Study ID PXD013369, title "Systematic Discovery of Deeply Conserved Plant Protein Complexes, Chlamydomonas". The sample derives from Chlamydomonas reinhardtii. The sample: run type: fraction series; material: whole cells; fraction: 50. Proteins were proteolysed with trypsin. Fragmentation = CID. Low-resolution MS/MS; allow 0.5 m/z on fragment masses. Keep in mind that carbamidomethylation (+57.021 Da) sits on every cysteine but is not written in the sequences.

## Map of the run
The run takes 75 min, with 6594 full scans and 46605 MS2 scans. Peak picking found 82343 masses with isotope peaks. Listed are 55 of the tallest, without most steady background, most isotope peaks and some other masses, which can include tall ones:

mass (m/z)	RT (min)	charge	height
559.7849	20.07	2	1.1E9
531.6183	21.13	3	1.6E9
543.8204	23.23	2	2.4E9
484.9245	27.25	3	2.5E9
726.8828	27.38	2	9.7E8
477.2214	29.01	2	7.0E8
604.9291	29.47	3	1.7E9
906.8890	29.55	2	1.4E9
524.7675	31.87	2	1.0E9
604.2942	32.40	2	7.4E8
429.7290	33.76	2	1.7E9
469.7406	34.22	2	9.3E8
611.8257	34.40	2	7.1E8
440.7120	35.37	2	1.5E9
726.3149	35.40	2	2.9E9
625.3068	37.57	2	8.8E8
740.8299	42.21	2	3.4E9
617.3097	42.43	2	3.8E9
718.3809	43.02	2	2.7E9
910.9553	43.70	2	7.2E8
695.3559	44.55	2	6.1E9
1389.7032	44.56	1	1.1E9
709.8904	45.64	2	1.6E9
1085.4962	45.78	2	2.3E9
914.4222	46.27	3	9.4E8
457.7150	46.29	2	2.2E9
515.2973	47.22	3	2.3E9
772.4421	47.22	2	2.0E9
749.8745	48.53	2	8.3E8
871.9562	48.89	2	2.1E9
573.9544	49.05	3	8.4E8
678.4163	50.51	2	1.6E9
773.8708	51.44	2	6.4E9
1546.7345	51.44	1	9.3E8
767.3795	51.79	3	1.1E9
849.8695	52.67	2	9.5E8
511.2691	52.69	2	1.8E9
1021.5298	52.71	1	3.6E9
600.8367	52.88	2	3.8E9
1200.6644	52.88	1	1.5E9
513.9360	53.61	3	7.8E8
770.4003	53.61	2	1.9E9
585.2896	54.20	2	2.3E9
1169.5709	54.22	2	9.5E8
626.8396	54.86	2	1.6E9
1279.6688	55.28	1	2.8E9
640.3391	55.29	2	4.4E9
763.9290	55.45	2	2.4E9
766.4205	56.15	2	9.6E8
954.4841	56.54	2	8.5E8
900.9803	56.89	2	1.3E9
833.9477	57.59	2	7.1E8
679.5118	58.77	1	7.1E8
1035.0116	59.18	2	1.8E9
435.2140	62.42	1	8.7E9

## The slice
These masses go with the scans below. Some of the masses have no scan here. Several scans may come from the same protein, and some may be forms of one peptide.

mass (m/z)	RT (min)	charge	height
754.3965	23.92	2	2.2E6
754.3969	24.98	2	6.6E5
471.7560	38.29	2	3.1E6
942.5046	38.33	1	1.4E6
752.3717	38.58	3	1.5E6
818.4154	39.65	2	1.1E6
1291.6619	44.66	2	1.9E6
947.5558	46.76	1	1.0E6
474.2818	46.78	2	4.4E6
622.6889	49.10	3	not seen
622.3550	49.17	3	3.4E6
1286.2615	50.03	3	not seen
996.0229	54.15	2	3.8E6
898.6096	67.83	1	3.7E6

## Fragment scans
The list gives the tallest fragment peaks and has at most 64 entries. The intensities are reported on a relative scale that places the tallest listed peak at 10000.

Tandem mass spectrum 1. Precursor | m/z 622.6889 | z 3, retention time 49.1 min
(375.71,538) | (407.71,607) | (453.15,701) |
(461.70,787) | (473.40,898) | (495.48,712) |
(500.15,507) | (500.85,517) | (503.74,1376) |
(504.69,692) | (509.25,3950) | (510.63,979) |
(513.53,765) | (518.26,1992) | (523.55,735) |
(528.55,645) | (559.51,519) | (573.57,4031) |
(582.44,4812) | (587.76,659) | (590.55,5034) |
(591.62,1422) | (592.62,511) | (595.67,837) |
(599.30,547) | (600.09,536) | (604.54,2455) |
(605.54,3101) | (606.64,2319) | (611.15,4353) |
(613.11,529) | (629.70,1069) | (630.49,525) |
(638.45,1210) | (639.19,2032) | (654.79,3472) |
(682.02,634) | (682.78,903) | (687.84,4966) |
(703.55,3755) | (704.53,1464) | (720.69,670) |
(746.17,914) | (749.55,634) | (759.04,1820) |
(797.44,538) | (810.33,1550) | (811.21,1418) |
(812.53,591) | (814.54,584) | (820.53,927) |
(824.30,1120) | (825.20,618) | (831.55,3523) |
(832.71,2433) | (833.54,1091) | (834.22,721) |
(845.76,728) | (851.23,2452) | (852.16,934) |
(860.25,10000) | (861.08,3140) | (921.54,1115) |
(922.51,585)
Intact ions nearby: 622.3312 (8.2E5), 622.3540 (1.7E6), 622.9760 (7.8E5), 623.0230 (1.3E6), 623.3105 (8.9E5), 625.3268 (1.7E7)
Annotated peaks: b(10)++ or y(14)+++ at 518.26; y(9)++ at 523.55; y(5)+ at 590.55; y(5)+ isotope at 591.62; b(12)-H2O++ at 629.70; b(12)++ at 638.45; b(13)++ at 682.02; y(6)+ at 703.55; y(6)+ isotope at 704.53; b(14)++ at 746.17; b(7)+ at 749.55; y(7)-NH3+ at 814.54; b(8)+ at 820.53; y(15)-H2O++ at 824.30; y(7)+ at 831.55; y(7)+ isotope at 832.71; b(16)-H2O++ at 851.23; b(16)++ at 860.25; b(9)+ at 921.54; b(9)+ isotope at 922.51
Best candidate: TVLNHLAATLQLSQEVK at M+1 [high, 99%]
From: DEK-C domain-containing protein (CHLRE_07g325722v5, A0A2K3DJD3)

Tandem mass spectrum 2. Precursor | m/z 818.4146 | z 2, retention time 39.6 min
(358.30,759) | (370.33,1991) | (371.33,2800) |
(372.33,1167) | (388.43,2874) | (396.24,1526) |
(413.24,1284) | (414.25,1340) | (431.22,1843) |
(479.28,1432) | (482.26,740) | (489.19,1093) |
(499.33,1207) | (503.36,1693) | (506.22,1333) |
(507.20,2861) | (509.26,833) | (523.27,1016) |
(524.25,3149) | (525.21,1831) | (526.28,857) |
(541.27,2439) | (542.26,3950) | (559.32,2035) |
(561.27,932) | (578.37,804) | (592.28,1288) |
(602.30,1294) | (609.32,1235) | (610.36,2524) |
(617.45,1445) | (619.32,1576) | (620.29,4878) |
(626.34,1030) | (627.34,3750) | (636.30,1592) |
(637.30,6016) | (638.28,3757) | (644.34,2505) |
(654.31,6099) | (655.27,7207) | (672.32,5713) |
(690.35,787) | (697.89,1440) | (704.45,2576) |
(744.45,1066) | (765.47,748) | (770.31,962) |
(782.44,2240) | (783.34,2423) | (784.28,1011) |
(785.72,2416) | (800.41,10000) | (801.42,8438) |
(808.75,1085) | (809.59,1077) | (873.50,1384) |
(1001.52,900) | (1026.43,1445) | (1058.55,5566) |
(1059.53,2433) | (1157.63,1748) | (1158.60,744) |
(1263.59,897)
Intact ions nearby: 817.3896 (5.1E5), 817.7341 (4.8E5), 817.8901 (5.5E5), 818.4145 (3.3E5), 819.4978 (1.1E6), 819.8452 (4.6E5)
Annotated peaks: y(4)-H2O+ at 370.33; y(4)+ at 388.43; b(4)+ at 479.28; b(5)+ at 578.37; y(7)+ at 744.45; y(8)+ at 873.50; y(9)+ at 1001.52; y(10)+ at 1058.55; y(10)+ isotope at 1059.53; y(11)+ at 1157.63; y(11)+ isotope at 1158.60
Best candidate: VSEYVGQEENLGALK [fairly high, 90%]
From: Ubiquitin thioesterase (CHLRE_10g441500v5, A8IIC5)

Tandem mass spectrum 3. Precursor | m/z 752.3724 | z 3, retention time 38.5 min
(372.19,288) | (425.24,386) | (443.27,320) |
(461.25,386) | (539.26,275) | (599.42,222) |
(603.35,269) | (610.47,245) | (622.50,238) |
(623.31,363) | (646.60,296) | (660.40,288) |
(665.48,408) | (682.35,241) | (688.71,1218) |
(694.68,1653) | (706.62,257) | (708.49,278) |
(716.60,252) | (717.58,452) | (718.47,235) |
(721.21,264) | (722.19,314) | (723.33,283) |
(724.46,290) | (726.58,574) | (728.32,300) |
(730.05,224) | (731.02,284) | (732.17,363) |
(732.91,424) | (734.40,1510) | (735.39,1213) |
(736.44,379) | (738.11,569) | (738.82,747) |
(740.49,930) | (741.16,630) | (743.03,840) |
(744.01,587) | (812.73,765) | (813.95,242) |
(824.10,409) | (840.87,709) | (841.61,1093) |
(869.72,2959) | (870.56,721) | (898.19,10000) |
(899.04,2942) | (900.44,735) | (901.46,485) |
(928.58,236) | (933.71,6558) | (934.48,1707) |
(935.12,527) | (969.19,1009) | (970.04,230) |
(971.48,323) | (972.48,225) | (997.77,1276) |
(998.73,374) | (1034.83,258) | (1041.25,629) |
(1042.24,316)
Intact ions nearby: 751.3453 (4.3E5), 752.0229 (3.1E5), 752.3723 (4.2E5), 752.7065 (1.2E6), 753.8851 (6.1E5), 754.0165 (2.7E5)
Annotated peaks: b(6)+ at 461.25; y(5)+ at 660.40; y(21)+++ or b(22)+++ at 694.68; y(16)++ at 869.72; y(17)++ at 898.19; y(18)++ at 933.71; y(19)++ at 969.19; y(20)++ at 997.77
Best candidate: SSSGAAGGGGDDVLLHVDLSERR [high, 99%]
From: DEK-C domain-containing protein (CHLRE_07g325722v5, A0A2K3DJD3)

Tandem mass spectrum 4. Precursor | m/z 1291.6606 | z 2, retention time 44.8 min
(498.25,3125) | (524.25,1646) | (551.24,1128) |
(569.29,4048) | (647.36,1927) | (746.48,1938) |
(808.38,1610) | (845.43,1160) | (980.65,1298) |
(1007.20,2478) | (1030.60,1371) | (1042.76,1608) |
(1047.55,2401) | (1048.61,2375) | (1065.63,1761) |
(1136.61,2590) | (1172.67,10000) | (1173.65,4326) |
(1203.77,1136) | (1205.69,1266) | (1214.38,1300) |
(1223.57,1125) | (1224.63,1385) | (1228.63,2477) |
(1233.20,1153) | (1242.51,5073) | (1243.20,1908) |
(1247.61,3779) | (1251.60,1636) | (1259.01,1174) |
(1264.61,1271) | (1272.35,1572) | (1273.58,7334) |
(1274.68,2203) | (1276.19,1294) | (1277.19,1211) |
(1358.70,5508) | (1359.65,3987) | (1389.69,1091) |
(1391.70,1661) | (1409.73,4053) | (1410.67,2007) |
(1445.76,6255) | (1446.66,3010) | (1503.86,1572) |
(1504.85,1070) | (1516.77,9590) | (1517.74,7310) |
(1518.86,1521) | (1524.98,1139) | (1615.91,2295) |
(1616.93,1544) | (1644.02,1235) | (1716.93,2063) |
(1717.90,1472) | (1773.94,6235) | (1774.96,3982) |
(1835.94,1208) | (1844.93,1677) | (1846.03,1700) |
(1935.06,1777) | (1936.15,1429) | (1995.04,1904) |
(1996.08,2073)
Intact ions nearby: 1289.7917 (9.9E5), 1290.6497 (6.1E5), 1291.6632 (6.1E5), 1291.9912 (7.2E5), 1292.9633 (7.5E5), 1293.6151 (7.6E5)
Annotated peaks: b(7)+ at 498.25; b(8)-H2O+ at 551.24; b(8)+ at 569.29; y(6)+ at 647.36; y(7)+ at 746.48; b(11)+ at 808.38; y(8)+ at 845.43; y(21)++ at 1007.20; y(22)++ at 1042.76; b(14)-H2O+ at 1047.55; b(14)+ at 1065.63; b(15)+ at 1136.61; y(11)+ at 1172.67; y(11)+ isotope at 1173.65; b(16)-H2O+ at 1205.69; b(16)+ at 1223.57; y(13)+ at 1358.70; y(13)+ isotope at 1359.65; b(18)-H2O+ at 1391.70; b(18)+ at 1409.73; b(18)+ isotope at 1410.67; y(14)+ at 1445.76; y(14)+ isotope at 1446.66; y(15)+ at 1516.77; y(15)+ isotope at 1517.74; y(16)+ at 1615.91; y(16)+ isotope at 1616.93; y(17)+ at 1716.93; y(17)+ isotope at 1717.90; y(18)+ at 1773.94; y(18)+ isotope at 1774.96; b(22)+ at 1835.94; y(19)+ at 1844.93; y(19)+ isotope at 1846.03; b(23)+ at 1935.06; b(23)+ isotope at 1936.15; y(21)-H2O+ at 1995.04; y(21)-H2O+ isotope at 1996.08
Best candidate: AAAAAAAAPAAGTVASGEPTEVVELGSNK at M+1 [fairly high, 90%]
From: DEK-C domain-containing protein (CHLRE_07g325722v5, A0A2K3DJD3)

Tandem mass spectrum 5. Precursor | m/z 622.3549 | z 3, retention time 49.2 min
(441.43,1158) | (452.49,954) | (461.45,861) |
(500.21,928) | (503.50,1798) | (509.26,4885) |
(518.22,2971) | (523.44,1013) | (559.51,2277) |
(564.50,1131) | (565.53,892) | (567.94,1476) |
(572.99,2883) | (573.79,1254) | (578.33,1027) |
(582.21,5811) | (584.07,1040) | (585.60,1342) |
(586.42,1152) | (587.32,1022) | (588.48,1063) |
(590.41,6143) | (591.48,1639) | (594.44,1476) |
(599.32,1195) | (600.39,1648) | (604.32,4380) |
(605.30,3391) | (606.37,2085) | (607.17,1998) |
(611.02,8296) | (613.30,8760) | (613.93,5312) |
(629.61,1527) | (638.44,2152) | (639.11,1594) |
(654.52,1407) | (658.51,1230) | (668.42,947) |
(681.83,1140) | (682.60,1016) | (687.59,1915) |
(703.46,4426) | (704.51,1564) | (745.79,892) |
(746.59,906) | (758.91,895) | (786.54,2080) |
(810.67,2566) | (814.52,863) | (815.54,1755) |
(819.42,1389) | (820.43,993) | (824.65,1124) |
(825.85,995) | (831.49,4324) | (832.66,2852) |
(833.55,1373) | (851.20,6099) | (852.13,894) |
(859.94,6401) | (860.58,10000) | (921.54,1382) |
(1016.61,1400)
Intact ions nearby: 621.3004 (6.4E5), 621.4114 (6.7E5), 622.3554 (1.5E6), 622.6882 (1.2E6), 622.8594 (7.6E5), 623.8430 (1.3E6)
Annotated peaks: b(9)++ at 461.45; y(4)+ at 503.50; b(10)++ or y(14)+++ at 518.22; y(9)++ at 523.44; b(11)++ at 582.21; y(5)+ at 590.41; y(5)+ isotope at 591.48; y(11)++ at 594.44; b(12)++ at 638.44; y(6)+ at 703.46; y(6)+ isotope at 704.51; b(15)++ at 810.67; y(7)+ at 831.49; y(7)+ isotope at 832.66; b(16)-H2O++ at 851.20; b(16)++ at 859.94; b(9)+ at 921.54
Best candidate: TVLNHLAATLQLSQEVK [high, 99%]
From: DEK-C domain-containing protein (CHLRE_07g325722v5, A0A2K3DJD3)

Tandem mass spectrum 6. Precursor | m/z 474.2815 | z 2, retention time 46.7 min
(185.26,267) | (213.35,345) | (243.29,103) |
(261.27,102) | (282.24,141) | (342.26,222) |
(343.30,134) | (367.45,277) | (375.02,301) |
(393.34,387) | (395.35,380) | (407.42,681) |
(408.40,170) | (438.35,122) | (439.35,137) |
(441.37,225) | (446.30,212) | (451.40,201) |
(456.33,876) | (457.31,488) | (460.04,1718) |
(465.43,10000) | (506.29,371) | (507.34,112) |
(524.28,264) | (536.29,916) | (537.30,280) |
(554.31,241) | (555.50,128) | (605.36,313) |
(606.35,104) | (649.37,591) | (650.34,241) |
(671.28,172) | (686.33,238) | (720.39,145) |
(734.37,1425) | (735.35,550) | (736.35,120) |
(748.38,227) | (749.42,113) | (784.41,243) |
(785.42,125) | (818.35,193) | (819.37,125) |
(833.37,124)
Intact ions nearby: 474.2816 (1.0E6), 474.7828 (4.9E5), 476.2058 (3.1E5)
Annotated peaks: b(4)-NH3+ at 395.35; y(3)+ at 407.42; y(3)+ isotope at 408.40; prec-H2O++ at 465.43; b(5)-NH3+ at 524.28; y(4)+ at 536.29; y(4)+ isotope at 537.30; y(5)+ at 649.37; y(5)+ isotope at 650.34; y(6)+ at 748.38; y(6)+ isotope at 749.42; b(7)-NH3+ at 784.41; b(7)-NH3+ isotope at 785.42
Best candidate: QAVLEFLK [high, 99%]
From: DEK-C domain-containing protein (CHLRE_07g325722v5, A0A2K3DJD3)

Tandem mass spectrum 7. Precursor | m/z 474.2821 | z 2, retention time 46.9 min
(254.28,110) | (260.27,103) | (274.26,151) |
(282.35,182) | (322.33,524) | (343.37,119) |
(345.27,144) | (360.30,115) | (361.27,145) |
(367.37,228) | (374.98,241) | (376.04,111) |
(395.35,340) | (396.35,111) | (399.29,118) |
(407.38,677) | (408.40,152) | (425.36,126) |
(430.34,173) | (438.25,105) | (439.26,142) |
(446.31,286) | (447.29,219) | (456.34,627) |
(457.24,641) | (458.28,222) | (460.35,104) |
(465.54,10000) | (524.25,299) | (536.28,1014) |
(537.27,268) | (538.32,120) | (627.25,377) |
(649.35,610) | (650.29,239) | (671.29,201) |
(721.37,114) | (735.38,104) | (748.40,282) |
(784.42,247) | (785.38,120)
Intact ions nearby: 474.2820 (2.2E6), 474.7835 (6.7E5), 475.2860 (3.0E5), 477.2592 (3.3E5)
Same precursor as scan 6 and at about the same time. Recurring here: that scan's y(3)+, y(4)+, y(5)+ and y(6)+.
Annotated peaks: b(4)-NH3+ at 395.35; b(4)-NH3+ isotope at 396.35; y(3)+ at 407.38; y(3)+ isotope at 408.40; prec-H2O++ at 465.54; b(5)-NH3+ at 524.25; y(4)+ at 536.28; y(4)+ isotope at 537.27; y(5)+ at 649.35; y(5)+ isotope at 650.29; b(6)-NH3+ at 671.29; y(6)+ at 748.40; b(7)-NH3+ at 784.42; b(7)-NH3+ isotope at 785.38
Best candidate: QAVLEFLK [high, 99%]
From: DEK-C domain-containing protein (CHLRE_07g325722v5, A0A2K3DJD3)

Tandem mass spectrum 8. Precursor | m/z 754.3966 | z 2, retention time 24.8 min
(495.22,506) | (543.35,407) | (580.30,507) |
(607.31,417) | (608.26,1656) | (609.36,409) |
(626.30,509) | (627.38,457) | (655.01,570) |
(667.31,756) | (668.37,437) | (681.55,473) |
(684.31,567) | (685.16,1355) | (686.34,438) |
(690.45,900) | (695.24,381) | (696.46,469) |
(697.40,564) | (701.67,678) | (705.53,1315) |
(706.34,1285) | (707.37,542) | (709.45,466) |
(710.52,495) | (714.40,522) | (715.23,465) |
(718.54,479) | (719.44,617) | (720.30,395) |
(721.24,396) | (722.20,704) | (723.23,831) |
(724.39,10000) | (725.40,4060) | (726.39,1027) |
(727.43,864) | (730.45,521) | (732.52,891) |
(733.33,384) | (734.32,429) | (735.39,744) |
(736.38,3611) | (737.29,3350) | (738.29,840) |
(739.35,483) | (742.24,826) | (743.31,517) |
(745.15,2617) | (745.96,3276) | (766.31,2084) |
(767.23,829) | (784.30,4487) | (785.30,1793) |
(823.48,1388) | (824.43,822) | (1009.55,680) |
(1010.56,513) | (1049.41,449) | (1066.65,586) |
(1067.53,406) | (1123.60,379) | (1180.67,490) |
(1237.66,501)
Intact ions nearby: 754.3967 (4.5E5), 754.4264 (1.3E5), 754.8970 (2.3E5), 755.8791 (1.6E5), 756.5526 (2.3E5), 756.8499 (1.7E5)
Annotated peaks: b(10)-H2O+ at 667.31; b(10)+ at 685.16; b(10)+ isotope at 686.34; y(16)++ at 690.45; y(7)+ at 724.39; y(7)+ isotope at 725.40; prec-H2O++ at 745.15; b(11)-H2O+ at 766.31; b(11)-H2O+ isotope at 767.23; b(11)+ at 784.30; b(11)+ isotope at 785.30; y(8)+ at 823.48; y(8)+ isotope at 824.43; y(10)+ at 1009.55; y(10)+ isotope at 1010.56; b(14)+ at 1049.41; y(11)+ at 1066.65; y(11)+ isotope at 1067.53; y(12)+ at 1123.60; y(13)+ at 1180.67; y(14)+ at 1237.66
Best candidate: AGAAGGGGGEVPPAQLAK [high, 99%]
From: DEK-C domain-containing protein (CHLRE_07g325722v5, A0A2K3DJD3)

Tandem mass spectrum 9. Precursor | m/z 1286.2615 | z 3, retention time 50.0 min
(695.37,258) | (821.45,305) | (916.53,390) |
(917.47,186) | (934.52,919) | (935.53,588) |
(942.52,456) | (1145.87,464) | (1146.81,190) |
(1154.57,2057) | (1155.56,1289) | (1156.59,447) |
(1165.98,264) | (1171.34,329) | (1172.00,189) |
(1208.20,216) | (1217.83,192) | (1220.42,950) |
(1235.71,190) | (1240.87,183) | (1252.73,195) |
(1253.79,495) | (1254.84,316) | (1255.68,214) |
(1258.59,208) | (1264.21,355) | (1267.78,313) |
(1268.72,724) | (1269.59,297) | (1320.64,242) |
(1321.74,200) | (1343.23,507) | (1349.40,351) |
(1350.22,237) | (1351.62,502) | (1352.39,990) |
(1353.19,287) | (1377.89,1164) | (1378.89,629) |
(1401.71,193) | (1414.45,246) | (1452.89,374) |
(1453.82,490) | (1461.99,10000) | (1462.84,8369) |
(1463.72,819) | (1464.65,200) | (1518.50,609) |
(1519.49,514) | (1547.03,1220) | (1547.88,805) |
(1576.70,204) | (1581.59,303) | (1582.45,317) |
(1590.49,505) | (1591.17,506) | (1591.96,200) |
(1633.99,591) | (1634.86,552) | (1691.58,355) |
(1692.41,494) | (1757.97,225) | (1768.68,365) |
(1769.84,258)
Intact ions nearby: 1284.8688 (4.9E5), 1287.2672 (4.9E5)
Annotated peaks: y(7)+ at 695.37; b(8)+ at 821.45; b(9)-H2O+ at 916.53; b(9)-H2O+ isotope at 917.47; b(9)+ at 934.52; b(9)+ isotope at 935.53; y(9)+ at 942.52; y(11)+ at 1154.57; y(11)+ isotope at 1155.56; y(12)+ at 1253.79; y(12)+ isotope at 1254.84; y(27)++ at 1320.64; y(28)++ at 1349.40; b(29)++ at 1351.62; y(29)++ at 1377.89; y(31)++ at 1461.99; y(32)++ at 1518.50; y(33)++ at 1547.03; y(34)++ at 1590.49; y(35)++ at 1633.99; y(36)++ at 1691.58
Best candidate: VVYLDSSGLPAGGGGGGAGALEASCHDFVPDSCPPGTAPR at M+1 [fairly high, 90%]
From: Ubiquitin thioesterase (CHLRE_10g441500v5, A8IIC5)

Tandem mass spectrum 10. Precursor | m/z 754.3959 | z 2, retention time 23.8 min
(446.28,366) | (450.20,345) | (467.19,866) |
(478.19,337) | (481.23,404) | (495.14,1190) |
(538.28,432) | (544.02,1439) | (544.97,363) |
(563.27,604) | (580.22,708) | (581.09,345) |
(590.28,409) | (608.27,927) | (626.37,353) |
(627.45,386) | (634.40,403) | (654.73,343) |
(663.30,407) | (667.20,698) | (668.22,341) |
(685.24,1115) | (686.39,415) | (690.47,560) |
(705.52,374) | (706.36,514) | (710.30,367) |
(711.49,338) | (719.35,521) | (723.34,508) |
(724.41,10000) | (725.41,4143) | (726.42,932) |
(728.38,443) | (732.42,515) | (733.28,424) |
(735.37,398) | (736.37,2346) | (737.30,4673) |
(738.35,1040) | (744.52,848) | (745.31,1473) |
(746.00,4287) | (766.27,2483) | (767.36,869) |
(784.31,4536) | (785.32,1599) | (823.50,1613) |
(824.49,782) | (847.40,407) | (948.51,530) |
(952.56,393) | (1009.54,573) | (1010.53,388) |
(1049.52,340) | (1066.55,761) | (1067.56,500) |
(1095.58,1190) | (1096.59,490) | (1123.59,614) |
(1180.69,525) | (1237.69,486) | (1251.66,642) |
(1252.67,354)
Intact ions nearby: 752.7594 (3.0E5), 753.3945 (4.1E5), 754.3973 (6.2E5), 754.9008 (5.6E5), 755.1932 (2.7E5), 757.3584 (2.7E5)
The same precursor as scan 8. Shared peaks include scan 8's b(11)+, y(7)+, y(8)+, y(10)+, y(11)+, y(12)+, y(13)+ and y(14)+.
Annotated peaks: b(8)-H2O+ at 481.23; b(9)-H2O+ at 538.28; y(6)+ at 627.45; b(10)-H2O+ at 667.20; b(10)-H2O+ isotope at 668.22; b(10)+ at 685.24; b(10)+ isotope at 686.39; y(7)-H2O+ at 706.36; y(7)+ at 724.41; y(7)+ isotope at 725.41; prec-H2O++ at 745.31; b(11)-H2O+ at 766.27; b(11)-H2O+ isotope at 767.36; b(11)+ at 784.31; b(11)+ isotope at 785.32; y(8)+ at 823.50; y(8)+ isotope at 824.49; y(9)+ at 952.56; y(10)+ at 1009.54; y(10)+ isotope at 1010.53; y(11)+ at 1066.55; y(11)+ isotope at 1067.56; y(12)+ at 1123.59; y(13)+ at 1180.69; y(14)+ at 1237.69
Best candidate: AGAAGGGGGEVPPAQLAK [high, 99%]
From: DEK-C domain-containing protein (CHLRE_07g325722v5, A0A2K3DJD3)

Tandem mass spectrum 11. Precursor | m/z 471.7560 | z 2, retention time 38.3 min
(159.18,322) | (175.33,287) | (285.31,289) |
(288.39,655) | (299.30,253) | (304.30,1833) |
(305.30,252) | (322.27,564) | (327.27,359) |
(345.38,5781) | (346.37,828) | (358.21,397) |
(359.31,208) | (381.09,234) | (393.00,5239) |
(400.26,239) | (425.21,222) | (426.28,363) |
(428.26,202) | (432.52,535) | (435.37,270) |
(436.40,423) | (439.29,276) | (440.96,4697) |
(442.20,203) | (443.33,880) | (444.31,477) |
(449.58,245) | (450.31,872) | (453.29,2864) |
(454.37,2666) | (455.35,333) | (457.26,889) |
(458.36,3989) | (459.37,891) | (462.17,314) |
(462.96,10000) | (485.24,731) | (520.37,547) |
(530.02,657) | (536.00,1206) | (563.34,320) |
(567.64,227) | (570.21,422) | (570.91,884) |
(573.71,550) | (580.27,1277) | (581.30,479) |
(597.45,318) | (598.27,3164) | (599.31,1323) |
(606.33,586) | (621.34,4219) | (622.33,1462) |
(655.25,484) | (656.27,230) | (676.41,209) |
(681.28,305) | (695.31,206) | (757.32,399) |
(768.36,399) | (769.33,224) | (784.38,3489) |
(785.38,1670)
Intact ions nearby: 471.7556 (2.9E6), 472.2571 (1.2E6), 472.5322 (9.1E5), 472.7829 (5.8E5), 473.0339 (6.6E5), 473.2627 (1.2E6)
Annotated peaks: b(2)+ at 159.18; y(1)+ at 175.33; y(2)+ at 288.39; b(3)-H2O+ at 304.30; b(3)+ at 322.27; y(3)-H2O+ at 327.27; y(3)+ at 345.38; y(6)++ at 393.00; y(7)++ at 443.33; a(4)+ at 457.26; y(4)+ at 458.36; y(4)+ isotope at 459.37; prec-H2O++ at 462.96; b(4)+ at 485.24; b(5)-H2O+ at 580.27; b(5)-H2O+ isotope at 581.30; b(5)+ at 598.27; b(5)+ isotope at 599.31; y(5)+ at 621.34; y(5)+ isotope at 622.33; b(6)+ at 655.25; b(6)+ isotope at 656.27; b(7)+ at 768.36; b(7)+ isotope at 769.33; y(6)+ at 784.38; y(6)+ isotope at 785.38
Best candidate: GTYYLGLR [high, 99%]
From: DEK-C domain-containing protein (CHLRE_07g325722v5, A0A2K3DJD3)

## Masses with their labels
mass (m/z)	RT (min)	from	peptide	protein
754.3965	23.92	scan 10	AGAAGGGGGEVPPAQLAK	DEK-C domain-containing protein (A0A2K3DJD3)
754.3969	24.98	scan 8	AGAAGGGGGEVPPAQLAK	DEK-C domain-containing protein (A0A2K3DJD3)
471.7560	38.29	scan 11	GTYYLGLR	DEK-C domain-containing protein (A0A2K3DJD3)
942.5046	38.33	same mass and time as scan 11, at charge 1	GTYYLGLR	DEK-C domain-containing protein (A0A2K3DJD3)
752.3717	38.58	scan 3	SSSGAAGGGGDDVLLHVDLSERR	DEK-C domain-containing protein (A0A2K3DJD3)
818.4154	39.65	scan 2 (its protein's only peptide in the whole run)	VSEYVGQEENLGALK	Ubiquitin thioesterase (A8IIC5) (rests on one peptide)
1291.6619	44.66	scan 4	AAAAAAAAPAAGTVASGEPTEVVELGSNK at M+1	DEK-C domain-containing protein (A0A2K3DJD3)
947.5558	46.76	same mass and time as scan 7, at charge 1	QAVLEFLK	DEK-C domain-containing protein (A0A2K3DJD3)
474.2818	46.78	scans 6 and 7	QAVLEFLK	DEK-C domain-containing protein (A0A2K3DJD3)
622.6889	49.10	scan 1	TVLNHLAATLQLSQEVK at M+1	DEK-C domain-containing protein (A0A2K3DJD3)
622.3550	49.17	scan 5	TVLNHLAATLQLSQEVK	DEK-C domain-containing protein (A0A2K3DJD3)
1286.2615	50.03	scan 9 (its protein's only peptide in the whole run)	VVYLDSSGLPAGGGGGGAGALEASCHDFVPDSCPPGTAPR at M+1	Ubiquitin thioesterase (A8IIC5) (rests on one peptide)
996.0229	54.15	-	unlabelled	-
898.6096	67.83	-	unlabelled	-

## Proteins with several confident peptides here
- Scans 1, 3, 4, 5, 6, 7, 8, 10 and 11: 6 peptides of DEK-C domain-containing protein (CHLRE_07g325722v5, A0A2K3DJD3). These scans cover residues 10-17, 28-44, 104-126, 181-198, 209-216 and 294-322 of its 456 residues.
- Scans 2 and 9: 2 peptides of Ubiquitin thioesterase (CHLRE_10g441500v5, A8IIC5). These scans cover residues 40-54 and 239-278 of its 296 residues.